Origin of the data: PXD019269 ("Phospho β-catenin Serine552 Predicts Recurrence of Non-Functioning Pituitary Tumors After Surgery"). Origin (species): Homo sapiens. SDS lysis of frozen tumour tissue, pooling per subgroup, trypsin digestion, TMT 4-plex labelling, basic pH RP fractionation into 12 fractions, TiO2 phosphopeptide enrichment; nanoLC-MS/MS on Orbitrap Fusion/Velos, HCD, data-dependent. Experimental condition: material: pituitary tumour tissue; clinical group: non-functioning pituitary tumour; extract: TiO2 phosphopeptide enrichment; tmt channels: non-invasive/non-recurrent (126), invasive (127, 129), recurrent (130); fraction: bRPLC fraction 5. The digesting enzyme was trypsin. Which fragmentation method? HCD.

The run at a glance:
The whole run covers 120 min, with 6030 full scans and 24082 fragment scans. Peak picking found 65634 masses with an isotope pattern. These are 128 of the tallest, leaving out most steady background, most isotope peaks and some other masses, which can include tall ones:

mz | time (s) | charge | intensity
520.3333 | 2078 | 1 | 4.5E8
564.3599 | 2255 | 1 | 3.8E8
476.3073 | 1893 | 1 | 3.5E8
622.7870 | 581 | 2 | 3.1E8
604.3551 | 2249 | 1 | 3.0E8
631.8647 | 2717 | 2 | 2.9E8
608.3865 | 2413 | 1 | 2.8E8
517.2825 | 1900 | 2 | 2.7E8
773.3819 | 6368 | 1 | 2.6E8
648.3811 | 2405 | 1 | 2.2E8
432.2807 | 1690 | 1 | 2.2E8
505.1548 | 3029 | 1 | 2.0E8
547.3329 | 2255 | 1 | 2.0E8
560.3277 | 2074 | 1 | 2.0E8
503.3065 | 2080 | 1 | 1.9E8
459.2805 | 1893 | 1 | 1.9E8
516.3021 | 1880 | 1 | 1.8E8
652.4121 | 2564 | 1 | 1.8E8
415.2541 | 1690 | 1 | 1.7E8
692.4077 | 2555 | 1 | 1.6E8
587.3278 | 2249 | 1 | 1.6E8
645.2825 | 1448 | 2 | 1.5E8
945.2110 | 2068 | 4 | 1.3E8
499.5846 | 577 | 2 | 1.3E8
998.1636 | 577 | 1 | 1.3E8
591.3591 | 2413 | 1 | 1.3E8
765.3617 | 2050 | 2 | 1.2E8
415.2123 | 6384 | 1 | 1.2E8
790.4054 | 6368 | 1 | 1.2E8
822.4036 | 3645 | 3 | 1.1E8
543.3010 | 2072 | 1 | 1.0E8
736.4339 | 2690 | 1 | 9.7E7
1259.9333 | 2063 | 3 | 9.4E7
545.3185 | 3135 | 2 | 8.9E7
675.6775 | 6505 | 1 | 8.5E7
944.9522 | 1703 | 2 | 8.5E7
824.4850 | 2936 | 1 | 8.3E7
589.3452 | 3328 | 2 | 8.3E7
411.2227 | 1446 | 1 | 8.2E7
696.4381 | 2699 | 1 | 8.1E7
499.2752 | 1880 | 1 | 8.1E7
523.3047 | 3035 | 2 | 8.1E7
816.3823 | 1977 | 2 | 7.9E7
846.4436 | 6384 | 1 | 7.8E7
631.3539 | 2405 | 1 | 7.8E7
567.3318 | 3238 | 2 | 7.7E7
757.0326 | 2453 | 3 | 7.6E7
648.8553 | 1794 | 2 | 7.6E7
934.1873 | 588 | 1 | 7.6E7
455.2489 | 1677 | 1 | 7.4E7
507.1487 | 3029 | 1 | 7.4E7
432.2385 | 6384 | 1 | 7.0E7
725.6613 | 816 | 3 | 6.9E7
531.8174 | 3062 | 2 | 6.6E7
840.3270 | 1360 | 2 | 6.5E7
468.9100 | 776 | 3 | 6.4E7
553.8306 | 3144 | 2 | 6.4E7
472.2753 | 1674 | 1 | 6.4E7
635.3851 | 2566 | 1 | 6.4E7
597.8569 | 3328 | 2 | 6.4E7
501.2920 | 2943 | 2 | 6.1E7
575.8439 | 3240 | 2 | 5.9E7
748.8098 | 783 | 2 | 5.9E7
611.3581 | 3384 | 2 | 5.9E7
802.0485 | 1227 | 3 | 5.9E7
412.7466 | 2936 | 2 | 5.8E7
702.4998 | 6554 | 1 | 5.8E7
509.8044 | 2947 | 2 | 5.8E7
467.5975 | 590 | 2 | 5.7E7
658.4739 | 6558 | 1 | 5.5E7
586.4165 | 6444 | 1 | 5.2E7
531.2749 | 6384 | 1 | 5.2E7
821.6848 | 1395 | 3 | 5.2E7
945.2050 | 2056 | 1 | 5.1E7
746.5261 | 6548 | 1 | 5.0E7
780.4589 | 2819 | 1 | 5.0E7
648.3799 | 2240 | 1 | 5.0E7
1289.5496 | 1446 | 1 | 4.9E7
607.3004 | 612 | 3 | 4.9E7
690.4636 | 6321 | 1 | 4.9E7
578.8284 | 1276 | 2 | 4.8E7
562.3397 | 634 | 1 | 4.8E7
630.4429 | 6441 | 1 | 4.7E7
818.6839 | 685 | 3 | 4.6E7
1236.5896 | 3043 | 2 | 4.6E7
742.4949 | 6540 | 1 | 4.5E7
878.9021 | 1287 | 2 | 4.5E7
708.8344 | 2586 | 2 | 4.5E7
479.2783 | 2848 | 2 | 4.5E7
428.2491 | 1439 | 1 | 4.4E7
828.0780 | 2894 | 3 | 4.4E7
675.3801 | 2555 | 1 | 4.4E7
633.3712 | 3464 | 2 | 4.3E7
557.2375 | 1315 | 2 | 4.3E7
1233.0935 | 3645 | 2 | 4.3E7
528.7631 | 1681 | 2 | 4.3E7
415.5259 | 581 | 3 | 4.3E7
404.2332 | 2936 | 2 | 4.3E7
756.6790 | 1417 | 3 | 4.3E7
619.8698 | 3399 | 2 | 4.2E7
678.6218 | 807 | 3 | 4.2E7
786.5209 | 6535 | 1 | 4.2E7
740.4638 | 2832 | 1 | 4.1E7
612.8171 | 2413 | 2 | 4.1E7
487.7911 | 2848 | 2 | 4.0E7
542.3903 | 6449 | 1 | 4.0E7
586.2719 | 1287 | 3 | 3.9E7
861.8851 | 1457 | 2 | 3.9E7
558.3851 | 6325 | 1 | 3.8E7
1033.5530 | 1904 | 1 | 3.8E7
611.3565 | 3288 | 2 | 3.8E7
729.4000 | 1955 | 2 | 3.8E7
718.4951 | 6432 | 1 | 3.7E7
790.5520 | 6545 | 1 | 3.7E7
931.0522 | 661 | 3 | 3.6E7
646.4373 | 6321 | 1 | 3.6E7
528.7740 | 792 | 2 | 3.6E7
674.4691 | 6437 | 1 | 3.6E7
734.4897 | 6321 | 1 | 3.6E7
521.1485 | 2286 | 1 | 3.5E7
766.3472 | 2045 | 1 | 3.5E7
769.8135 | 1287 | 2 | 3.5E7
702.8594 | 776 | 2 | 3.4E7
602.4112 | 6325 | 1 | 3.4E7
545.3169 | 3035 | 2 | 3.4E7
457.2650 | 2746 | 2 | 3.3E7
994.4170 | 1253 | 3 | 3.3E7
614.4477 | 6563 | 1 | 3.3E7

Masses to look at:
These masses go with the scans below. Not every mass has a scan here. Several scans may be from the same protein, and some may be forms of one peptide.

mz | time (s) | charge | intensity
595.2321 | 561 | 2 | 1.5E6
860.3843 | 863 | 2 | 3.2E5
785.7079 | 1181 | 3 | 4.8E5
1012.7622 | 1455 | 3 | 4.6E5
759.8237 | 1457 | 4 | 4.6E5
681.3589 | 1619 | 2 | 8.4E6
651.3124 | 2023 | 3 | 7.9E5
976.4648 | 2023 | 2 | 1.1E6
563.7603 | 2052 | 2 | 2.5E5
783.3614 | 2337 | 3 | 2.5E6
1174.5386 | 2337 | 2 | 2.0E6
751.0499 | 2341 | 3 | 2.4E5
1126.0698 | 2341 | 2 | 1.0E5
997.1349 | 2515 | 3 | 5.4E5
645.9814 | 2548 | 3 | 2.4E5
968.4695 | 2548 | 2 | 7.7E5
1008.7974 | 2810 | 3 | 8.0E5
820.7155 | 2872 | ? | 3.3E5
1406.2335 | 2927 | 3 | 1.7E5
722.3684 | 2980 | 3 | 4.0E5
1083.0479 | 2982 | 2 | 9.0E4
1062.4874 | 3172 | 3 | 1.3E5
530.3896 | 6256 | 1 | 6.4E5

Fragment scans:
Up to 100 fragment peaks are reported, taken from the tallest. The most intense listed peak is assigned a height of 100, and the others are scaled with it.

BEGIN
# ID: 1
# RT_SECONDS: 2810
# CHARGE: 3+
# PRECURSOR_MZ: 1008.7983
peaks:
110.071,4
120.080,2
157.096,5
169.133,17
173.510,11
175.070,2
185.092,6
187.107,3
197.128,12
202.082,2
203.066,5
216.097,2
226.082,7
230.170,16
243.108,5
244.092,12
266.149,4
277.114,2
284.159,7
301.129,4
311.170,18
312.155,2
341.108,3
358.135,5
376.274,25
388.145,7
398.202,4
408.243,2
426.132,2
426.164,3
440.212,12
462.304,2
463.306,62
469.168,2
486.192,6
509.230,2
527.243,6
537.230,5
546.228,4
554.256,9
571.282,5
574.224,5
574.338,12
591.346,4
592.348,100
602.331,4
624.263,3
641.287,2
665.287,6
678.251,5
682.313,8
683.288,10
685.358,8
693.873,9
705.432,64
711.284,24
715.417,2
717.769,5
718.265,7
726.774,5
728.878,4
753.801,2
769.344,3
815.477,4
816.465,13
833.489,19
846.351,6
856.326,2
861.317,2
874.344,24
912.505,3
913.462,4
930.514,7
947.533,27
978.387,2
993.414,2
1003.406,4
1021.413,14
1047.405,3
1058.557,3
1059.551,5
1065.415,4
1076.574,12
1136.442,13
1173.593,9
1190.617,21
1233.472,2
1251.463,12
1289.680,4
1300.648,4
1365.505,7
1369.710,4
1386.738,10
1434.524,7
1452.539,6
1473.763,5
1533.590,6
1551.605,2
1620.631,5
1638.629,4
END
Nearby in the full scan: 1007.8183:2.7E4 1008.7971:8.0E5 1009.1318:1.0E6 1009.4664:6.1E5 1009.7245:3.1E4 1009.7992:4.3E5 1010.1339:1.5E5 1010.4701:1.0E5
Peak assignments:
m/z 592.35: y3
m/z 705.43: y4
m/z 463.31: y2
m/z 947.53: y6
m/z 376.27: y1
m/z 874.34: b7
m/z 711.28: b6
m/z 1190.62: y8
m/z 833.49: y5
m/z 311.17: internal-PVN
m/z 169.13: internal-PV-CO
m/z 230.17: cleaved tag
m/z 1021.41: b8
m/z 1136.44: b9
m/z 816.47: y5-NH3
m/z 1076.57: y7
m/z 197.13: internal-PV
m/z 440.21: internal-PVNE
m/z 1251.46: b10
m/z 574.34: y3-H2O
m/z 244.09: internal-NE
m/z 1386.74: y10
m/z 683.29: a6
m/z 554.26: internal-PVNEN
m/z 1173.59: y8-NH3
m/z 693.87: y10++
m/z 682.31: internal-PVNENQ
m/z 685.36: y10-NH3++
m/z 1434.52: b12-H2O
m/z 226.08: internal-NE-H2O
m/z 1365.51: b11
m/z 718.27: b12-NH3++
m/z 388.15: b4
m/z 930.51: y6-NH3
m/z 284.16: internal-VSP
m/z 185.09: internal-SP
m/z 846.35: a7
m/z 486.19: internal-NENQ
m/z 1452.54: b12
m/z 1533.59: b13-H2O
m/z 243.11: internal-NQ
m/z 203.07: b2
m/z 574.22: b5
m/z 358.14: internal-NEN
m/z 726.77: b12++
m/z 1473.76: y11
m/z 157.10: internal-SP-CO
m/z 1059.55: y7-NH3
m/z 717.77: b12-H2O++
m/z 1620.63: b14-H2O
m/z 815.48: y5-H2O
m/z 266.15: internal-VSP-H2O
m/z 1638.63: b14
m/z 1369.71: y10-NH3
m/z 398.20: internal-SPVN
m/z 546.23: a5
m/z 110.07: immonium H
m/z 1289.68: y9
m/z 728.88: y11-NH3++
m/z 301.13: internal-HY
m/z 1003.41: b8-H2O
m/z 187.11: internal-SV
m/z 1058.56: y7-H2O
m/z 426.16: internal-YFD
m/z 408.24: y5-H2O++
m/z 175.07: a2
m/z 216.10: internal-NE-CO
m/z 993.41: a8
m/z 1551.61: b13
m/z 120.08: immonium F
m/z 856.33: b7-H2O
m/z 202.08: internal-NS
Proposed peptides:
- DSGQWHYFDDNSVSPVNENQIESK[TMT6plex]	confident

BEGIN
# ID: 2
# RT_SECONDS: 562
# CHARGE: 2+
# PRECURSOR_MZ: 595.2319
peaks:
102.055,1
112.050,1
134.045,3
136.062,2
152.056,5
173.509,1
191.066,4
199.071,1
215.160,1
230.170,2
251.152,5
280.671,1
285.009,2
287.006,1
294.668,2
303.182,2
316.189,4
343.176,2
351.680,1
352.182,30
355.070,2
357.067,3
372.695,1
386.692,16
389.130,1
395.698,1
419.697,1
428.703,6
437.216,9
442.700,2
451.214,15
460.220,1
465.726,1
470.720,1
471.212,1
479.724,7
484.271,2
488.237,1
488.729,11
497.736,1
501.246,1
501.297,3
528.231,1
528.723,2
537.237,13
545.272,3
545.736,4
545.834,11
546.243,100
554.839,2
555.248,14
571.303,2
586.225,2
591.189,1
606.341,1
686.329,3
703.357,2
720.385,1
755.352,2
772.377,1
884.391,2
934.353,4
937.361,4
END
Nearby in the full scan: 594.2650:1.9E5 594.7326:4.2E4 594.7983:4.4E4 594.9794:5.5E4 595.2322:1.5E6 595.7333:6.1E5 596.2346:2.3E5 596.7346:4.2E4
Peak assignments:
m/z 546.24: prec-H3PO4++
m/z 352.18: b4++
m/z 386.69: b5-H3PO4++
m/z 451.21: b6-H3PO4++
m/z 479.72: b7-H3PO4++
m/z 191.07: y2
m/z 134.05: y1
m/z 686.33: b4-NH3
m/z 501.30: b2
m/z 703.36: b4
m/z 343.18: b4-H2O++
m/z 571.30: b3-NH3
m/z 484.27: b2-NH3
m/z 586.23: prec-H2O++
m/z 230.17: cleaved tag
m/z 772.38: b5-H3PO4
m/z 389.13: y4-H3PO4
m/z 102.06: immonium E
m/z 591.19: y6-H3PO4
Proposed peptides:
- [TMT6plex]-RDSDS[Phospho]EGD	fairly confident

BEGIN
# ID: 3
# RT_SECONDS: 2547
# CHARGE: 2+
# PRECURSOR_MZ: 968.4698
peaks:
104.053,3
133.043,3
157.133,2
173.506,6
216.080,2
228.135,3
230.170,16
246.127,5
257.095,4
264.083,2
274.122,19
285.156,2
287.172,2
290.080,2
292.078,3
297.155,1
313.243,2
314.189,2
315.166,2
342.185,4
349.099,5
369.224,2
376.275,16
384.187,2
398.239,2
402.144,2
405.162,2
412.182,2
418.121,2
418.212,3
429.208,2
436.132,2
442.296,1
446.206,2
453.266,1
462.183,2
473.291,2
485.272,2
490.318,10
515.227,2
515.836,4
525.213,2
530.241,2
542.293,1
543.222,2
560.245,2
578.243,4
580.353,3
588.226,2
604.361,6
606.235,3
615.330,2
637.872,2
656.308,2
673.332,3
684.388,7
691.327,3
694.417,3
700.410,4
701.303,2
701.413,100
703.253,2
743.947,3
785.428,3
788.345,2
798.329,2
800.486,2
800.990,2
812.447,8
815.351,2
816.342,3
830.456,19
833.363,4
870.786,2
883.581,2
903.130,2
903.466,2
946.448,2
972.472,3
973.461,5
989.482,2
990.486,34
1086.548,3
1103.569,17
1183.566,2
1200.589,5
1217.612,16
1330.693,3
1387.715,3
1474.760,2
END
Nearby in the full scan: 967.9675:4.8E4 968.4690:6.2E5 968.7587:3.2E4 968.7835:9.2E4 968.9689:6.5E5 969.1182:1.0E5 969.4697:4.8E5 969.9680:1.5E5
Peak assignments:
m/z 701.41: y4
m/z 990.49: y6
m/z 830.46: y5
m/z 274.12: b2
m/z 1103.57: y7
m/z 376.28: y1
m/z 1217.61: y8
m/z 230.17: cleaved tag
m/z 490.32: y2
m/z 812.45: y5-H2O
m/z 684.39: y4-NH3
m/z 604.36: y3
m/z 349.10: internal-C[Carbamidomethyl]MG
m/z 1200.59: y8-NH3
m/z 973.46: y6-NH3
m/z 246.13: a2
m/z 578.24: a6
m/z 833.36: b8
m/z 133.04: immonium C(cam)
m/z 1387.72: y10
m/z 104.05: immonium M
m/z 292.08: internal-C[Carbamidomethyl]M
m/z 1330.69: y9
m/z 228.14: internal-LN
m/z 606.24: b6
m/z 816.34: b8-NH3
m/z 972.47: y6-H2O
m/z 1086.55: y7-NH3
m/z 588.23: b6-H2O
m/z 946.45: b9
m/z 405.16: b3
m/z 436.13: internal-C[Carbamidomethyl]MGS
m/z 290.08: internal-C[Carbamidomethyl]E
m/z 285.16: internal-GLN
m/z 398.24: internal-GLNL
m/z 815.35: b8-H2O
m/z 264.08: internal-C[Carbamidomethyl]M-CO
m/z 1474.76: y11
m/z 473.29: y2-NH3
m/z 315.17: internal-GSGL
m/z 462.18: b4
m/z 701.30: b7-H2O
Proposed peptides:
- LC[Carbamidomethyl]MGSGLNLC[Carbamidomethyl]EPNNK[TMT6plex]	confident

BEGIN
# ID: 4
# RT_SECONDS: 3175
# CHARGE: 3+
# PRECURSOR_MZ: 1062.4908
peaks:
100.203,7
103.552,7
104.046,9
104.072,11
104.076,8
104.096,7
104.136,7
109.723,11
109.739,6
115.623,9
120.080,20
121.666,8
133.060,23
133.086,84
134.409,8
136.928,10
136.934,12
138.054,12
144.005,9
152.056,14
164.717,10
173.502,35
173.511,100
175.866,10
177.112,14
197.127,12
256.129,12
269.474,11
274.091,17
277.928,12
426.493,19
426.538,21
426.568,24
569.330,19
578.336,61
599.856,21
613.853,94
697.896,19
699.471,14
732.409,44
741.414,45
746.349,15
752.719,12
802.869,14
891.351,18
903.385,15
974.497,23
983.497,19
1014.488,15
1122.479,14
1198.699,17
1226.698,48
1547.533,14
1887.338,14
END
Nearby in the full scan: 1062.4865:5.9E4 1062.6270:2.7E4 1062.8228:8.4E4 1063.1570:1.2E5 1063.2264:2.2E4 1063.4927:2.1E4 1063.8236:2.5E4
Peak assignments:
m/z 613.85: b11++
m/z 578.34: b10++
m/z 1226.70: b11
m/z 741.41: b14++
m/z 732.41: b14-H2O++
m/z 133.06: y1
m/z 120.08: immonium F
m/z 569.33: b10-H2O++
m/z 697.90: b13++
m/z 983.50: b19-H3PO4++
m/z 1198.70: a11
m/z 1122.48: y10
m/z 699.47: b4
m/z 256.13: internal-SPA
Proposed peptides:
- [TMT6plex]-RLLSPAGSSGAPASPAC[Carbamidomethyl]SS[Phospho]PPSSEFMDVN	tentative
- [TMT6plex]-RLLSPAGSSGAPAS[Phospho]PAC[Carbamidomethyl]SSPPSSEFMDVN	doubtful
- [TMT6plex]-RLLSPAGSSGAPASPAC[Carbamidomethyl]S[Phospho]SPPSSEFMDVN	doubtful
Same sequence; the site is what is uncertain.

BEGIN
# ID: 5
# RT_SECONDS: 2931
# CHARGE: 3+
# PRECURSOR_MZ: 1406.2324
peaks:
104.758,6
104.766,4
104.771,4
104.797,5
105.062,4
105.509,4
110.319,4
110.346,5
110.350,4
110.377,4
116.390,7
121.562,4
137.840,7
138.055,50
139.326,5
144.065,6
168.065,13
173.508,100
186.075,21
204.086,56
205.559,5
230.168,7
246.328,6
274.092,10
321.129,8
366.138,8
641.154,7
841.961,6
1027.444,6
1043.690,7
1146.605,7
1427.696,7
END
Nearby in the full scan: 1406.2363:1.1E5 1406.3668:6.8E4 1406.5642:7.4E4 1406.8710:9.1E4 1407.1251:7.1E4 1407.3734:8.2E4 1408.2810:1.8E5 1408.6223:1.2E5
Peak assignments: none made
Proposed peptides: not identified

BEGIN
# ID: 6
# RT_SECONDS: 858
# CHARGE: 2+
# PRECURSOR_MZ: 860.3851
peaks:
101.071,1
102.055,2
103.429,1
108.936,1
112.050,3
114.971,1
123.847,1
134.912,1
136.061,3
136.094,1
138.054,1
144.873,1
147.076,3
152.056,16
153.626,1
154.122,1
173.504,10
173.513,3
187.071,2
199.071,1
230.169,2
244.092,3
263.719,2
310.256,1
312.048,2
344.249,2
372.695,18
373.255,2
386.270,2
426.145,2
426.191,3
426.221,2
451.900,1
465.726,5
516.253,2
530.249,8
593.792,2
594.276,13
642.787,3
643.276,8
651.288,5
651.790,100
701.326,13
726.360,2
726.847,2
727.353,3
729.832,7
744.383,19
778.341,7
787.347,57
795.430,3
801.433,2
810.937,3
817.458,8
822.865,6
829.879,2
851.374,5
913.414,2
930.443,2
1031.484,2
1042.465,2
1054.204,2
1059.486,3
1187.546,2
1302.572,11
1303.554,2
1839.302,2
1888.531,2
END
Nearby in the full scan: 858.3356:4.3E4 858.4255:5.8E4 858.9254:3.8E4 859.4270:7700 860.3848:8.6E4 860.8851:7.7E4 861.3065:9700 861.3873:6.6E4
Peak assignments:
m/z 651.79: b10++
m/z 787.35: b13++
m/z 744.38: b5
m/z 701.33: b11++
m/z 594.28: b9++
m/z 1302.57: b10
m/z 530.25: b8++
m/z 778.34: b13-H2O++
m/z 729.83: b12++
m/z 822.87: b14++
m/z 465.73: b7++
m/z 851.37: prec-H2O++
m/z 147.08: y2
m/z 244.09: y3-H2O
m/z 727.35: b5-NH3
m/z 642.79: b10-H2O++
m/z 1059.49: b8
m/z 386.27: b1
m/z 1187.55: b9
m/z 230.17: cleaved tag
m/z 1042.47: b8-NH3
m/z 930.44: b7
m/z 913.41: b7-NH3
m/z 102.06: immonium E
m/z 187.07: internal-EG
m/z 101.07: immonium Q
Proposed peptides:
- [TMT6plex]-REGGDGEEQDVGDAG	confident

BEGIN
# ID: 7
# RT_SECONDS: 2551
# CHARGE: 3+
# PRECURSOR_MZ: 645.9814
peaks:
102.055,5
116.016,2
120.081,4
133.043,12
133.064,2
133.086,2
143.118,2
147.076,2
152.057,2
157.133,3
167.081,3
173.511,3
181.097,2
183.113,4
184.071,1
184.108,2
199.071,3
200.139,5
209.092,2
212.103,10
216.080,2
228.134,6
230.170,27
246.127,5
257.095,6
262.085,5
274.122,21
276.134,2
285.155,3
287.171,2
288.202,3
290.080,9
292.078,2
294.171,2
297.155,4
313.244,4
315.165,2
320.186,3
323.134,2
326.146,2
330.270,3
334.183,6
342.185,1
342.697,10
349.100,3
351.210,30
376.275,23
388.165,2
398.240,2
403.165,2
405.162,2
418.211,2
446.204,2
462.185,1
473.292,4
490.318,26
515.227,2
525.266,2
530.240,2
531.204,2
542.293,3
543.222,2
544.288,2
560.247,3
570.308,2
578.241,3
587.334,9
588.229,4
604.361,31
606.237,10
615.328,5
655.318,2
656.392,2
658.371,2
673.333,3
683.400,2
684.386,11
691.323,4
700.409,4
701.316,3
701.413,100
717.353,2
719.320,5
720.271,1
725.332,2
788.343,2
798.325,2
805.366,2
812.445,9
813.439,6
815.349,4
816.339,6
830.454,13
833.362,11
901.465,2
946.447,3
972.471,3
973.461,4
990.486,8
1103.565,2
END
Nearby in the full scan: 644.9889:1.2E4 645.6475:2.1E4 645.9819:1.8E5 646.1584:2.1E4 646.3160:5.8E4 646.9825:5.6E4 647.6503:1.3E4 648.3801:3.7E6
The same neutral mass as scan 3, in a different charge state and at about the same time. The peaks in common include scan 3's b9, y1, y2, y3, y4, y5, y6 and y7.
Peak assignments:
m/z 701.41: y4
m/z 604.36: y3
m/z 351.21: y4++
m/z 230.17: cleaved tag
m/z 490.32: y2
m/z 376.28: y1
m/z 274.12: b2
m/z 830.45: y5
m/z 133.04: immonium C(cam)
m/z 684.39: y4-NH3
m/z 833.36: b8
m/z 606.24: b6
m/z 212.10: internal-PN
m/z 342.70: y4-NH3++
m/z 812.45: y5-H2O
m/z 587.33: y3-NH3
m/z 290.08: internal-C[Carbamidomethyl]E
m/z 990.49: y6
m/z 816.34: b8-NH3
m/z 228.13: internal-LN
m/z 246.13: a2
m/z 262.09: internal-C[Carbamidomethyl]E-CO
m/z 102.06: immonium E
m/z 200.14: internal-LN-CO
m/z 719.32: b7
m/z 588.23: b6-H2O
m/z 473.29: y2-NH3
m/z 691.32: a7
m/z 815.35: b8-H2O
m/z 973.46: y6-NH3
m/z 946.45: b9
m/z 578.24: a6
m/z 701.32: b7-H2O
m/z 972.47: y6-H2O
m/z 285.16: internal-GLN
m/z 349.10: internal-C[Carbamidomethyl]MG
m/z 184.11: internal-PN-CO
m/z 403.17: internal-LC[Carbamidomethyl]E
m/z 315.17: internal-GSGL
m/z 398.24: internal-GLNL
m/z 326.15: internal-PNN
m/z 405.16: b3
m/z 292.08: internal-C[Carbamidomethyl]M
m/z 805.37: a8
m/z 294.17: y3-NH3++
m/z 683.40: y4-H2O
m/z 1103.57: y7
m/z 388.17: internal-NLC[Carbamidomethyl]
m/z 531.20: b5-H2O
m/z 462.19: b4
Proposed peptides:
- LC[Carbamidomethyl]MGSGLNLC[Carbamidomethyl]EPNNK[TMT6plex]	confident

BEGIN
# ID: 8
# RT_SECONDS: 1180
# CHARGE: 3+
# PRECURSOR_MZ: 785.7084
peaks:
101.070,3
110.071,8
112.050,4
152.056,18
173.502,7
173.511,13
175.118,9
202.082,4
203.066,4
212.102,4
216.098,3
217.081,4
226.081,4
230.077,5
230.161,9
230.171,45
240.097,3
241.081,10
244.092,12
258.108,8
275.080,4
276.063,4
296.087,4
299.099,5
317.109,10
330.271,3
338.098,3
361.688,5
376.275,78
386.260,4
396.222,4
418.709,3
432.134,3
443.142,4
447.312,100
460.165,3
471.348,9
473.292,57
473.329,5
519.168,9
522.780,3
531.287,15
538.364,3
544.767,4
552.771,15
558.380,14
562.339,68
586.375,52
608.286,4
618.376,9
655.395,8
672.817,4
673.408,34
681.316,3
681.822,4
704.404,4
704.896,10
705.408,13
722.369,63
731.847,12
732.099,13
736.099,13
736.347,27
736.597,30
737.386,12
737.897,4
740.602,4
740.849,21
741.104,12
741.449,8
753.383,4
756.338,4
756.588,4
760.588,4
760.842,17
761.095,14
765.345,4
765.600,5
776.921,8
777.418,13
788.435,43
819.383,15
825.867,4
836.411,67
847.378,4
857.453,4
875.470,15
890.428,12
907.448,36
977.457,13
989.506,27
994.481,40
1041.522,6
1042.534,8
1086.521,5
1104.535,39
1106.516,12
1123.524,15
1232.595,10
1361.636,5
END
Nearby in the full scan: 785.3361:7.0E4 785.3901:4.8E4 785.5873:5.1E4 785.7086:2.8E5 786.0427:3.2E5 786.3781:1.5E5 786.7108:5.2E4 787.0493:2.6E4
Peak assignments:
m/z 447.31: y2
m/z 376.28: y1
m/z 562.34: y3
m/z 836.41: y5
m/z 722.37: y4
m/z 473.29: b2
m/z 586.38: b3
m/z 230.17: cleaved tag
m/z 788.44: b5
m/z 994.48: y7
m/z 1104.54: b8
m/z 907.45: y6
m/z 673.41: b4
m/z 989.51: b7
m/z 819.38: y5-NH3
m/z 552.77: b8++
m/z 875.47: b6
m/z 1123.52: y8
m/z 558.38: a3
m/z 977.46: y7-NH3
m/z 890.43: y6-NH3
m/z 244.09: internal-DQ
m/z 317.11: internal-DSN
m/z 1232.60: b9
m/z 471.35: internal-K[TMT6plex]I
m/z 258.11: internal-QE
m/z 655.40: b4-H2O
m/z 361.69: y4++
m/z 299.10: internal-DSN-H2O
m/z 1361.64: b10
m/z 1086.52: b8-H2O
m/z 230.08: internal-ND
m/z 203.07: internal-SD
m/z 681.82: b10++ isotope
m/z 857.45: b6-H2O
m/z 276.06: internal-C[Carbamidomethyl]D
m/z 217.08: internal-ES
m/z 608.29: b9-NH3++
m/z 202.08: internal-SN
m/z 275.08: internal-NC[Carbamidomethyl]
m/z 216.10: internal-DQ-CO
m/z 418.71: y5++
m/z 432.13: internal-DSND
m/z 681.32: b10++
m/z 240.10: internal-QE-H2O
m/z 101.07: immonium Q
m/z 460.17: internal-DQES
Proposed peptides:
- DK[TMT6plex]ISDSNDQESANC[Carbamidomethyl]DAK[TMT6plex]	confident

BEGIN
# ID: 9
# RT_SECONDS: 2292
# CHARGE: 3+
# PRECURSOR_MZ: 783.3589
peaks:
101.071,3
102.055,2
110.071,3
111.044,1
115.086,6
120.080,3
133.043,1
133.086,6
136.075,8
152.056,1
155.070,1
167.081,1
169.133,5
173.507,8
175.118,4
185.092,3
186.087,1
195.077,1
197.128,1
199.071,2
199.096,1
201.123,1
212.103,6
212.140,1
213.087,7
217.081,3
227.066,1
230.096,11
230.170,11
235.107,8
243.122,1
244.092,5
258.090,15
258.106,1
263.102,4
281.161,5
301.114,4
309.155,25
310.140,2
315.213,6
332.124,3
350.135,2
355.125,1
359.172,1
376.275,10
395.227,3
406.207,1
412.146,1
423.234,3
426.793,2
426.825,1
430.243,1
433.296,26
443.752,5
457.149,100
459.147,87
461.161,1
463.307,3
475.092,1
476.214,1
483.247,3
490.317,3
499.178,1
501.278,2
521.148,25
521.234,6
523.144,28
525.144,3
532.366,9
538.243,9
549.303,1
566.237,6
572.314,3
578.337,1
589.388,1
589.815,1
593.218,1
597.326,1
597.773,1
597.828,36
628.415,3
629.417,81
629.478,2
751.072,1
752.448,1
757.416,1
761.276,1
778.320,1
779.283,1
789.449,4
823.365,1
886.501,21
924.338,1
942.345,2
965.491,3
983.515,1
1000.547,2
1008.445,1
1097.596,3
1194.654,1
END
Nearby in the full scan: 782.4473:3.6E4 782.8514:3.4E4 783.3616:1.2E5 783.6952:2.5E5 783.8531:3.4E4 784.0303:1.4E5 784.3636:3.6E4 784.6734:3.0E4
Peak assignments:
m/z 629.42: y4
m/z 597.83: y9++
m/z 433.30: y2
m/z 309.16: internal-PPN
m/z 886.50: y6
m/z 230.17: cleaved tag
m/z 376.28: y1
m/z 532.37: y3
m/z 235.11: a2
m/z 136.08: immonium Y
m/z 315.21: y4++
m/z 521.23: internal-PDPPN
m/z 566.24: internal-PPNPC[Carbamidomethyl]
m/z 443.75: y6++
m/z 301.11: internal-DQG
m/z 263.10: b2
m/z 789.45: y5
m/z 120.08: immonium F
m/z 395.23: y5++
m/z 332.12: b3-H2O
m/z 1097.60: y8
m/z 101.07: immonium Q
m/z 310.14: internal-PDP
m/z 350.14: b3
m/z 1000.55: y7
m/z 942.35: b8
m/z 102.06: immonium E
m/z 133.04: immonium C(cam)
m/z 549.30: y8++
m/z 924.34: b8-H2O
m/z 761.28: b7-H2O
m/z 406.21: internal-PPNP
m/z 461.16: b4-H2O
m/z 779.28: b7
m/z 983.52: y7-NH3
m/z 1194.65: y9
Proposed peptides:
- DFSEDQGYPDPPNPC[Carbamidomethyl]PVGK[TMT6plex]	confident

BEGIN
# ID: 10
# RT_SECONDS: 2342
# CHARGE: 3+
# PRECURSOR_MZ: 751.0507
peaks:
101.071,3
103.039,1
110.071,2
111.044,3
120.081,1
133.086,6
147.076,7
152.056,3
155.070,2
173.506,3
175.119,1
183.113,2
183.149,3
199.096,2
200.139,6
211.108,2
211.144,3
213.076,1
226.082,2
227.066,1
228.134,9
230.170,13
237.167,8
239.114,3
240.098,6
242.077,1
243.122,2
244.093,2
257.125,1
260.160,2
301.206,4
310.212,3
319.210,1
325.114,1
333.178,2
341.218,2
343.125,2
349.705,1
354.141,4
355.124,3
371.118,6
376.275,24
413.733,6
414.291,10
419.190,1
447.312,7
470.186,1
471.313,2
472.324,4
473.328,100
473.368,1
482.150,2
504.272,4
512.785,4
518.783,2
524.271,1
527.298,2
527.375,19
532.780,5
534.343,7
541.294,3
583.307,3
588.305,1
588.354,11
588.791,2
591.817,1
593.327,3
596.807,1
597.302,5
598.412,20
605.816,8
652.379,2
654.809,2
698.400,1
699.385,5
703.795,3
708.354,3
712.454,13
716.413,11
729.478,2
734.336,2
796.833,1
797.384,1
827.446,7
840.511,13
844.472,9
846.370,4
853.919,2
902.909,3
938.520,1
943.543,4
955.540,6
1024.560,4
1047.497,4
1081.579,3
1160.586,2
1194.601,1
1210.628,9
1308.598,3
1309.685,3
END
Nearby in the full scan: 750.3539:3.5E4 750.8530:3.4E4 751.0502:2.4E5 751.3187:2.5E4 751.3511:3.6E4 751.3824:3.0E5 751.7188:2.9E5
Peak assignments:
m/z 473.33: y2
m/z 376.28: y1
m/z 598.41: b4
m/z 527.38: b3
m/z 840.51: b6
m/z 712.45: b5
m/z 230.17: cleaved tag
m/z 588.35: y3
m/z 716.41: y4
m/z 414.29: b2
m/z 1210.63: b10-H3PO4
m/z 228.13: internal-VQ
m/z 844.47: y5
m/z 237.17: y2++
m/z 827.45: y5-NH3
m/z 955.54: b7
m/z 413.73: y5-H2O++
m/z 200.14: internal-VQ-CO
m/z 699.39: y4-NH3
m/z 943.54: y6
m/z 1024.56: b8-H3PO4
m/z 301.21: b1
m/z 1308.60: b10
m/z 101.07: immonium Q
m/z 1309.69: b11-H3PO4
m/z 1081.58: b9-H3PO4
m/z 244.09: internal-QD
m/z 349.71: y4-H2O++
m/z 698.40: y4-H2O
m/z 257.13: internal-QQ
m/z 938.52: b7-NH3
Proposed peptides:
- [TMT6plex]-ALLANQDS[Phospho]GEVQQDPK[TMT6plex]	confident

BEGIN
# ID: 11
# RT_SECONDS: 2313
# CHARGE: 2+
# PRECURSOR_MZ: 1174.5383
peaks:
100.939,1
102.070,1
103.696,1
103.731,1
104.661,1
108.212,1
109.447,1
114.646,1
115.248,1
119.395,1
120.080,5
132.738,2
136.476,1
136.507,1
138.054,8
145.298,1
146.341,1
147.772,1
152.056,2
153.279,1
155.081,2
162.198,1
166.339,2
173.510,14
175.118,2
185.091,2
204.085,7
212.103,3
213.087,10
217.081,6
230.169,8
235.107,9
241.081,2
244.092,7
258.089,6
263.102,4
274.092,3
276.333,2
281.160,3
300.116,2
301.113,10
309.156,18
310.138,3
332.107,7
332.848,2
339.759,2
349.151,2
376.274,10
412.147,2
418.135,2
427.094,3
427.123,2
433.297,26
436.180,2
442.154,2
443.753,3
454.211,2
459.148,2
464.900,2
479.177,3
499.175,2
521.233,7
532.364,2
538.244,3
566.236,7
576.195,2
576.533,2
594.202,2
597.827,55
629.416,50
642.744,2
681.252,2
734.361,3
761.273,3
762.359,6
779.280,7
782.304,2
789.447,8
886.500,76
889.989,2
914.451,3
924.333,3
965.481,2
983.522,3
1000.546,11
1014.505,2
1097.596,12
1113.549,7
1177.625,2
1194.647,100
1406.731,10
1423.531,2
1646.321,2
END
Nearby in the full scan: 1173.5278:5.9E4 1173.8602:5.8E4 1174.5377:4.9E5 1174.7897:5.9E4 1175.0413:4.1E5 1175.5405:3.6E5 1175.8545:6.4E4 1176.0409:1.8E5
Same neutral mass as scan 9, in a different charge state and at about the same time. Shared peaks include scan 9's y3, y4, y5, y6, y7, y8, y9 and y9++.
Peak assignments:
m/z 1194.65: y9
m/z 886.50: y6
m/z 597.83: y9++
m/z 629.42: y4
m/z 433.30: y2
m/z 309.16: internal-PPN
m/z 1097.60: y8
m/z 1000.55: y7
m/z 213.09: internal-PD
m/z 301.11: internal-DQG
m/z 376.27: y1
m/z 1406.73: y11
m/z 235.11: a2
m/z 230.17: cleaved tag
m/z 789.45: y5
m/z 332.11: internal-SED
m/z 566.24: internal-PPNPC[Carbamidomethyl]
m/z 779.28: b7
m/z 244.09: internal-DQ
m/z 521.23: internal-PDPPN
m/z 258.09: internal-PC[Carbamidomethyl]
m/z 217.08: internal-SE
m/z 120.08: immonium F
m/z 263.10: b2
m/z 761.27: b7-H2O
m/z 212.10: internal-PN
m/z 983.52: y7-NH3
m/z 924.33: b8-H2O
m/z 479.18: b4
m/z 310.14: internal-PDP
m/z 349.15: internal-QGY
m/z 532.36: y3
m/z 1177.63: y9-NH3
m/z 454.21: internal-PC[Carbamidomethyl]PV
m/z 576.20: b5-H2O
m/z 594.20: b5
m/z 185.09: internal-PD-CO
Proposed peptides:
- DFSEDQGYPDPPNPC[Carbamidomethyl]PVGK[TMT6plex]	confident

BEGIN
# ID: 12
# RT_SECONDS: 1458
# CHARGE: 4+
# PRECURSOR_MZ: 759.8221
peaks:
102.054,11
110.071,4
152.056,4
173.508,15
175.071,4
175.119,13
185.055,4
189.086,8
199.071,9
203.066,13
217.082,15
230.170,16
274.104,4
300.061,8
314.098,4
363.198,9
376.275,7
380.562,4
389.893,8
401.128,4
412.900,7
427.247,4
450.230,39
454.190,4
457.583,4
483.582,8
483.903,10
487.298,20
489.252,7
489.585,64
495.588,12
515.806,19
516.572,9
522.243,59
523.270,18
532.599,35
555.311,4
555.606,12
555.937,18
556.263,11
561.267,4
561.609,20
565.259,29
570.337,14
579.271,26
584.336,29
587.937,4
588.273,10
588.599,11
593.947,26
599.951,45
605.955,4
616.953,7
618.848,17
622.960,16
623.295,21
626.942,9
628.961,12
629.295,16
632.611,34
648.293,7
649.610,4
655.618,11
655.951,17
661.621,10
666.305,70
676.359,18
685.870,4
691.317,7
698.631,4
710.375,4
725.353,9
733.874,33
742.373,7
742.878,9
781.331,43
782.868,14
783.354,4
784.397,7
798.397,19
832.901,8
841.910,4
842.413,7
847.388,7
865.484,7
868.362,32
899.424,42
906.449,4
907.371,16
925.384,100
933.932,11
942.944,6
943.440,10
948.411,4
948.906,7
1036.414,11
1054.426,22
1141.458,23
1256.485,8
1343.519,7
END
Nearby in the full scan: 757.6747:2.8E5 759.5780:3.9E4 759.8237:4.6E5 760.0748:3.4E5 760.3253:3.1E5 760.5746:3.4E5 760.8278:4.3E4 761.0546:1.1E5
Peak assignments:
m/z 925.38: y9
m/z 666.31: y6
m/z 522.24: b9+++
m/z 781.33: y7
m/z 899.42: b12-H3PO4++
m/z 450.23: y4
m/z 632.61: b12+++
m/z 733.87: b9-H3PO4++
m/z 868.36: y8
m/z 565.26: b10+++
m/z 584.34: b6++
m/z 579.27: y5
m/z 1141.46: y11
m/z 1054.43: y10
m/z 487.30: b4++
m/z 798.40: b10-H3PO4++
m/z 515.81: b5++
m/z 676.36: b8-H3PO4++
m/z 618.85: b7-H3PO4++
m/z 230.17: cleaved tag
m/z 907.37: y9-H2O
m/z 217.08: internal-ES
m/z 782.87: b9++
m/z 175.12: y1
m/z 203.07: internal-SD
m/z 1036.41: y10-H2O
m/z 102.05: immonium E
m/z 661.62: b13+++
m/z 943.44: b13-H3PO4++ isotope
m/z 483.90: b8+++
m/z 725.35: b8++
m/z 363.20: y3
m/z 199.07: internal-ES-H2O
m/z 1256.49: y12
m/z 189.09: internal-ST
m/z 389.89: b6+++
m/z 1343.52: y13
m/z 948.91: b12++ isotope
m/z 648.29: y6-H2O
m/z 847.39: b10++
m/z 842.41: b11-H3PO4++ isotope
m/z 942.94: b13-H3PO4++
m/z 175.07: internal-SD-CO
m/z 454.19: y9-H2O++
m/z 561.27: y5-H2O
m/z 274.10: internal-SEG
m/z 110.07: immonium H
m/z 841.91: b11-H3PO4++
m/z 185.06: internal-SD-H2O
m/z 948.41: b12++
Proposed peptides:
- [TMT6plex]-WK[TMT6plex]AEGHS[Phospho]DDESDSEGSDSESTSR	confident

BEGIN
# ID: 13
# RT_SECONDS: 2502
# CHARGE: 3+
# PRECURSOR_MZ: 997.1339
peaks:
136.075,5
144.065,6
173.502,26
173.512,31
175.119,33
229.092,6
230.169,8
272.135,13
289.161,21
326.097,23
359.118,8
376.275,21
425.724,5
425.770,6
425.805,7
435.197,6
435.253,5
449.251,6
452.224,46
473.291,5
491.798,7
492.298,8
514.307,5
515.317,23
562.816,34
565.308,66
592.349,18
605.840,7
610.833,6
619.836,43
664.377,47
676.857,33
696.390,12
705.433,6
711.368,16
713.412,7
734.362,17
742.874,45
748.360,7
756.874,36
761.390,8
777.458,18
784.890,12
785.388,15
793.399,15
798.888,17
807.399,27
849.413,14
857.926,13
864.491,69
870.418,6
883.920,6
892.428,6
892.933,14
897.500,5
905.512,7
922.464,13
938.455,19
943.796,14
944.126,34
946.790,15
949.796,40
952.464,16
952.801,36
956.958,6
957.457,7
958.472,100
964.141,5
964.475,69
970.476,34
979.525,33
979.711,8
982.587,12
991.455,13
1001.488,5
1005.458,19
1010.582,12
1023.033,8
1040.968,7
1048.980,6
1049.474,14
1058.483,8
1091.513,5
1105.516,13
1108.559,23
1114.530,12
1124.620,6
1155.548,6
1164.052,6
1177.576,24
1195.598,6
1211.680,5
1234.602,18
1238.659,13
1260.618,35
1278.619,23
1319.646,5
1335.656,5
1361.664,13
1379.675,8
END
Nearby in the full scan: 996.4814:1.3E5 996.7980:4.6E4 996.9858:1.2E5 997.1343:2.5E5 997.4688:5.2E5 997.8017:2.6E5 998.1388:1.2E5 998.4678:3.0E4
Peak assignments:
m/z 864.49: y7
m/z 964.48: prec-H3PO4+++
m/z 565.31: y4
m/z 664.38: y5
m/z 452.22: y3
m/z 619.84: b9++
m/z 756.87: b11++
m/z 562.82: b8++
m/z 175.12: y1
m/z 676.86: b10++
m/z 979.53: y8
m/z 807.40: b12++
m/z 1177.58: y10-H3PO4
m/z 1108.56: y9
m/z 515.32: b2
m/z 1278.62: y11-H3PO4
m/z 289.16: y2
m/z 777.46: y6
m/z 798.89: b12-NH3++
m/z 849.41: b13-NH3++
m/z 1238.66: b9
m/z 857.93: b13++
m/z 272.14: y2-NH3
m/z 991.46: prec-NH3+++
m/z 1010.58: b7
m/z 696.39: b4-NH3
m/z 1114.53: b18-H3PO4++
m/z 982.59: a7
m/z 1379.68: y12-H3PO4
m/z 230.17: cleaved tag
m/z 957.46: b15-H3PO4++ isotope
m/z 713.41: b4
m/z 748.36: b11-NH3++
m/z 1164.05: b19-H3PO4++
m/z 435.20: y3-NH3
m/z 892.43: b14-H3PO4++
m/z 1124.62: b8
m/z 229.09: internal-NN
m/z 956.96: b15-H3PO4++
m/z 610.83: b9-H2O++
m/z 449.25: b6++
m/z 897.50: b6
m/z 136.08: immonium Y
Proposed peptides:
- [TMT6plex]-ERPTPSLNNNC[Carbamidomethyl]TTS[Phospho]EDSLVLYNR	fairly confident
- [TMT6plex]-ERPTPSLNNNC[Carbamidomethyl]TT[Phospho]SEDSLVLYNR	doubtful
Same sequence; the site is what is uncertain.

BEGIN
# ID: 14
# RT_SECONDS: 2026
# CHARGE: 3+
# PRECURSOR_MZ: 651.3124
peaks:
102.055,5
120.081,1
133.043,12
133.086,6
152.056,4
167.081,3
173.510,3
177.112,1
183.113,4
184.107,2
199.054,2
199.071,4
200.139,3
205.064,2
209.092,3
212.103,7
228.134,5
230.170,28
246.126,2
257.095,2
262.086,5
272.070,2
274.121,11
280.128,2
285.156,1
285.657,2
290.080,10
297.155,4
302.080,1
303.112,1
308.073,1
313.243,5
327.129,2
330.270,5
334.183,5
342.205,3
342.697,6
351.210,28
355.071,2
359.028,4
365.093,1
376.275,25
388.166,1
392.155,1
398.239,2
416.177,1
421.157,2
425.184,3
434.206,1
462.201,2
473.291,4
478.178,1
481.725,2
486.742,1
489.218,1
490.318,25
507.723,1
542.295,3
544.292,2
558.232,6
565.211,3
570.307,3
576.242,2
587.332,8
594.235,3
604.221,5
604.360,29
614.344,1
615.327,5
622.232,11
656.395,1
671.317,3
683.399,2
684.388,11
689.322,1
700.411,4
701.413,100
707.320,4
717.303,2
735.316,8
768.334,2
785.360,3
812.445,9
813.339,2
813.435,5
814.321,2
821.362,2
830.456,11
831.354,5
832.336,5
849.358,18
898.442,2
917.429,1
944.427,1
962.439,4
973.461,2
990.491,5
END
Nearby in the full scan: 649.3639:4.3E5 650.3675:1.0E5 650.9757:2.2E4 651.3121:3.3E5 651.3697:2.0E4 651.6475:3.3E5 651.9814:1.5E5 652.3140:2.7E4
Relative to scan 3, this peptide measures about 15.99 Da heavier. The peaks in common include scan 3's b2, y1, y2, y3, y4, y5 and y6. Moved by the same mass: that scan's b3 to 421.16, b4 to 478.18, b6 to 622.23, b8 to 849.36, b9 to 962.44.
Peak assignments:
m/z 701.41: y4
m/z 604.36: y3
m/z 351.21: y4++
m/z 230.17: cleaved tag
m/z 490.32: y2
m/z 376.28: y1
m/z 849.36: b8
m/z 133.04: immonium C(cam)
m/z 622.23: b6
m/z 830.46: y5
m/z 274.12: b2
m/z 684.39: y4-NH3
m/z 290.08: internal-C[Carbamidomethyl]E
m/z 812.45: y5-H2O
m/z 735.32: b7
m/z 587.33: y3-NH3
m/z 212.10: internal-PN
m/z 342.70: y4-NH3++
m/z 558.23: b6-CH4SO
m/z 228.13: internal-LN
m/z 832.34: b8-NH3
m/z 604.22: b6-H2O
m/z 990.49: y6
m/z 102.06: immonium E
m/z 262.09: internal-C[Carbamidomethyl]E-CO
m/z 813.44: y5-NH3
m/z 831.35: b8-H2O
m/z 473.29: y2-NH3
m/z 707.32: a7
m/z 962.44: b9
m/z 671.32: b7-CH4SO
m/z 565.21: b5
m/z 200.14: internal-LN-CO
m/z 785.36: b8-CH4SO
m/z 594.24: a6
m/z 683.40: y4-H2O
m/z 717.30: b7-H2O
m/z 421.16: b3
m/z 184.11: internal-PN-CO
m/z 821.36: a8
m/z 246.13: a2
m/z 205.06: internal-M[Oxidation]G
m/z 973.46: y6-NH3
m/z 898.44: b9-CH4SO
m/z 272.07: internal-C[Carbamidomethyl]E-H2O
m/z 398.24: internal-GLNL
m/z 388.17: internal-NLC[Carbamidomethyl]
m/z 308.07: internal-C[Carbamidomethyl]M[Oxidation]
m/z 365.09: internal-C[Carbamidomethyl]M[Oxidation]G
m/z 285.16: internal-GLN
m/z 486.74: y6-H2O++
m/z 478.18: b4
m/z 944.43: b9-H2O
Proposed peptides:
- LC[Carbamidomethyl]M[Oxidation]GSGLNLC[Carbamidomethyl]EPNNK[TMT6plex]	confident

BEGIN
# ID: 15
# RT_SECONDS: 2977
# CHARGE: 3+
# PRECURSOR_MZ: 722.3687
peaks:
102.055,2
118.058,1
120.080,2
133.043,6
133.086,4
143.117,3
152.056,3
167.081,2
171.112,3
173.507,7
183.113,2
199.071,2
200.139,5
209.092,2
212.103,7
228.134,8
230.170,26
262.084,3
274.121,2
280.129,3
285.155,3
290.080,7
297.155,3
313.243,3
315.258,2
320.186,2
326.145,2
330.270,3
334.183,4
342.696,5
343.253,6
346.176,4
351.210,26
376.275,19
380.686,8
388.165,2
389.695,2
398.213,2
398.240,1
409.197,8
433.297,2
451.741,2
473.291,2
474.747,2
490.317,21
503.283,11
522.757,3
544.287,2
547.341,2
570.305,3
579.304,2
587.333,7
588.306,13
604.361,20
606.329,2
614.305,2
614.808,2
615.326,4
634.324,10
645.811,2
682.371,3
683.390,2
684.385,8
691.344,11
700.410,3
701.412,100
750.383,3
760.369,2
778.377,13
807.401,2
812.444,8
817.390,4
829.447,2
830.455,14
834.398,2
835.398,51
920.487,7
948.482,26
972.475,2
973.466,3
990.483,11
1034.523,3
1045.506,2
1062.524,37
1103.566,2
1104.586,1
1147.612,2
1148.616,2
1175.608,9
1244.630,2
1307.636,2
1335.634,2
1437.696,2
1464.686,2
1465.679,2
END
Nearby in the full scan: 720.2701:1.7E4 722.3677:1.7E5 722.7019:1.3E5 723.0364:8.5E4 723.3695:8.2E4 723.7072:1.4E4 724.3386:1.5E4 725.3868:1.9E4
Relative to scan 3, this peptide measures about 229.16 Da heavier. Recurring here: that scan's y1, y2, y3, y4, y5, y6 and y7. Moved by the same mass: scan 3's b2 to 503.28, b3 to 634.32, b4 to 691.34, b6 to 835.40, b8 to 1062.52.
Peak assignments:
m/z 701.41: y4
m/z 835.40: b6
m/z 1062.52: b8
m/z 351.21: y4++
m/z 230.17: cleaved tag
m/z 948.48: b7
m/z 490.32: y2
m/z 604.36: y3
m/z 376.28: y1
m/z 830.46: y5
m/z 778.38: b5
m/z 990.48: y6
m/z 503.28: b2
m/z 691.34: b4
m/z 634.32: b3
m/z 1175.61: b9
m/z 684.39: y4-NH3
m/z 812.44: y5-H2O
m/z 228.13: internal-LN
m/z 920.49: a7
m/z 290.08: internal-C[Carbamidomethyl]E
m/z 587.33: y3-NH3
m/z 212.10: internal-PN
m/z 133.04: immonium C(cam)
m/z 343.25: b1
m/z 200.14: internal-LN-CO
m/z 342.70: y4-NH3++
m/z 817.39: b6-H2O
m/z 1034.52: a8
m/z 262.08: internal-C[Carbamidomethyl]E-CO
m/z 285.16: internal-GLN
m/z 143.12: internal-GL-CO
m/z 973.47: y6-NH3
m/z 171.11: internal-GL
m/z 750.38: a5
m/z 606.33: a3
m/z 1335.63: b10
m/z 473.29: y2-NH3
m/z 1045.51: b8-NH3
m/z 760.37: b5-H2O
m/z 315.26: a1
m/z 326.15: internal-PNN
m/z 1465.68: b11 isotope
m/z 1464.69: b11
m/z 972.48: y6-H2O
m/z 1148.62: a9 isotope
m/z 1103.57: y7
m/z 102.06: immonium E
m/z 274.12: internal-LC[Carbamidomethyl]
m/z 807.40: a6
m/z 1147.61: a9
m/z 388.17: internal-NLC[Carbamidomethyl]
m/z 1307.64: a10
m/z 398.24: internal-GLNL
Proposed peptides:
- [TMT6plex]-LC[Carbamidomethyl]MGSGLNLC[Carbamidomethyl]EPNNK[TMT6plex]	confident

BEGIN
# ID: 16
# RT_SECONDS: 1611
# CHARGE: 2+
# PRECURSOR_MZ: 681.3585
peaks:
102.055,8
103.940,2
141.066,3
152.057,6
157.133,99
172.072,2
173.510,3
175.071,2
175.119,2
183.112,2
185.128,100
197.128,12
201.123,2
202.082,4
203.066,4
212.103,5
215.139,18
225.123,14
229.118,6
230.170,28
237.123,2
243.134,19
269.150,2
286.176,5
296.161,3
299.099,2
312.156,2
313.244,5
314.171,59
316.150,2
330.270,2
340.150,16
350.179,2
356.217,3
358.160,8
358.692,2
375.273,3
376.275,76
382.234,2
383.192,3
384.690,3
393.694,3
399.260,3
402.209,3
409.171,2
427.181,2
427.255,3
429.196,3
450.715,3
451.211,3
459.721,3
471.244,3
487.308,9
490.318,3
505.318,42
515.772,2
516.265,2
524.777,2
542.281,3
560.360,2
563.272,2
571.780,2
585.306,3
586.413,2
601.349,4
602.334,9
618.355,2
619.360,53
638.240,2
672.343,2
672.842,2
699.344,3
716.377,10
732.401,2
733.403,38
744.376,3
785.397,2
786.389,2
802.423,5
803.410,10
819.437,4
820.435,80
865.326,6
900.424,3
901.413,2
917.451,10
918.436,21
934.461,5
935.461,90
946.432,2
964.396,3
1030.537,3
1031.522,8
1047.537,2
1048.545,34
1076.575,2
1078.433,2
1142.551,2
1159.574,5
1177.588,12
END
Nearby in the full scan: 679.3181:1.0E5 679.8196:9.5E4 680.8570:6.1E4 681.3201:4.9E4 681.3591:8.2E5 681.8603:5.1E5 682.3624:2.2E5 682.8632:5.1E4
Peak assignments:
m/z 185.13: b2
m/z 157.13: a2
m/z 935.46: y6
m/z 820.44: y5
m/z 376.28: y1
m/z 314.17: b3
m/z 619.36: y3
m/z 505.32: y2
m/z 733.40: y4
m/z 1048.55: y7
m/z 230.17: cleaved tag
m/z 918.44: y6-NH3
m/z 243.13: internal-LE
m/z 215.14: internal-LE-CO
m/z 340.15: internal-ELD-H2O
m/z 225.12: internal-LE-H2O
m/z 1177.59: y8
m/z 917.45: y6-H2O
m/z 716.38: y4-NH3
m/z 803.41: y5-NH3
m/z 487.31: y2-H2O
m/z 602.33: y3-NH3
m/z 358.16: internal-ELD
m/z 102.06: immonium E
m/z 1031.52: y7-NH3
m/z 229.12: internal-LD
m/z 1159.57: y8-H2O
m/z 802.42: y5-H2O
m/z 286.18: a3
m/z 202.08: internal-SN
m/z 203.07: internal-DS
m/z 601.35: y3-H2O
m/z 1030.54: y7-H2O
m/z 459.72: y6-NH3++
m/z 399.26: a4
m/z 356.22: internal-LEL
m/z 427.26: b4
m/z 296.16: b3-H2O
m/z 402.21: y5-NH3++
m/z 542.28: b5
m/z 471.24: internal-LELD
m/z 175.07: internal-DS-CO
m/z 316.15: internal-LDS
m/z 516.27: y7-NH3++
m/z 672.84: prec-NH3++
m/z 201.12: internal-LD-CO
m/z 524.78: y7++
m/z 515.77: y7-H2O++
Proposed peptides:
- ALELDSNNEK[TMT6plex]	confident

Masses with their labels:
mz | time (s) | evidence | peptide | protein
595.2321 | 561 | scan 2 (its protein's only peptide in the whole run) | [TMT6plex]-RDSDS[Phospho]EGD | PDCL3 (rests on one peptide)
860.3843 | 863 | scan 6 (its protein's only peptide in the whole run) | [TMT6plex]-REGGDGEEQDVGDAG | LRRC47 (rests on one peptide)
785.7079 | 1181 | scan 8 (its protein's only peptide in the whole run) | DK[TMT6plex]ISDSNDQESANC[Carbamidomethyl]DAK[TMT6plex] | GTF3C3 (rests on one peptide)
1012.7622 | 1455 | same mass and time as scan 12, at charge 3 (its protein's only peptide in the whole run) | [TMT6plex]-WK[TMT6plex]AEGHS[Phospho]DDESDSEGSDSESTSR | STK26 (rests on one peptide)
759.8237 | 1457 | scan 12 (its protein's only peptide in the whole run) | [TMT6plex]-WK[TMT6plex]AEGHS[Phospho]DDESDSEGSDSESTSR | STK26 (rests on one peptide)
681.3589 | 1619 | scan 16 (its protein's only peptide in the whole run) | ALELDSNNEK[TMT6plex] | FKBP4 (rests on one peptide)
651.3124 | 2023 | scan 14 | LC[Carbamidomethyl]M[Oxidation]GSGLNLC[Carbamidomethyl]EPNNK[TMT6plex] | TF
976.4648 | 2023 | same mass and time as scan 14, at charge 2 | LC[Carbamidomethyl]M[Oxidation]GSGLNLC[Carbamidomethyl]EPNNK[TMT6plex] | TF
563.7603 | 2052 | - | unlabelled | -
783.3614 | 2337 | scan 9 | DFSEDQGYPDPPNPC[Carbamidomethyl]PVGK[TMT6plex] | SCG5
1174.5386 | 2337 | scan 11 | DFSEDQGYPDPPNPC[Carbamidomethyl]PVGK[TMT6plex] | SCG5
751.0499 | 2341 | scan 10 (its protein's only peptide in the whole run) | [TMT6plex]-ALLANQDS[Phospho]GEVQQDPK[TMT6plex] | SARS2 (rests on one peptide)
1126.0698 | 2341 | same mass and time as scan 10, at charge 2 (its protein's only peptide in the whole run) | [TMT6plex]-ALLANQDS[Phospho]GEVQQDPK[TMT6plex] | SARS2 (rests on one peptide)
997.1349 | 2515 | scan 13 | [TMT6plex]-ERPTPSLNNNC[Carbamidomethyl]TTS[Phospho]EDSLVLYNR (site uncertain) | EPRS1
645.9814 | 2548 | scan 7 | LC[Carbamidomethyl]MGSGLNLC[Carbamidomethyl]EPNNK[TMT6plex] | TF
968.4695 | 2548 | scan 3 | LC[Carbamidomethyl]MGSGLNLC[Carbamidomethyl]EPNNK[TMT6plex] | TF
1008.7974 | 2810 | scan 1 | DSGQWHYFDDNSVSPVNENQIESK[TMT6plex] | USP11
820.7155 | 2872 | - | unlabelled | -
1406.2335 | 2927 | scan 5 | unlabelled | -
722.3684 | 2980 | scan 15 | [TMT6plex]-LC[Carbamidomethyl]MGSGLNLC[Carbamidomethyl]EPNNK[TMT6plex] | TF
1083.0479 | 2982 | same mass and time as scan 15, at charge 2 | [TMT6plex]-LC[Carbamidomethyl]MGSGLNLC[Carbamidomethyl]EPNNK[TMT6plex] | TF
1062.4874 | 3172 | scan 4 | [TMT6plex]-RLLSPAGSSGAPASPAC[Carbamidomethyl]SS[Phospho]PPSSEFMDVN (site uncertain) | USP11
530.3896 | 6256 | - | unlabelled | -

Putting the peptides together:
- Scans 1 and 4: 2 peptides of Ubiquitin carboxyl-terminal hydrolase 11 (USP11, P51784). These scans cover residues 897-920 and 935-963 of its 963 residues.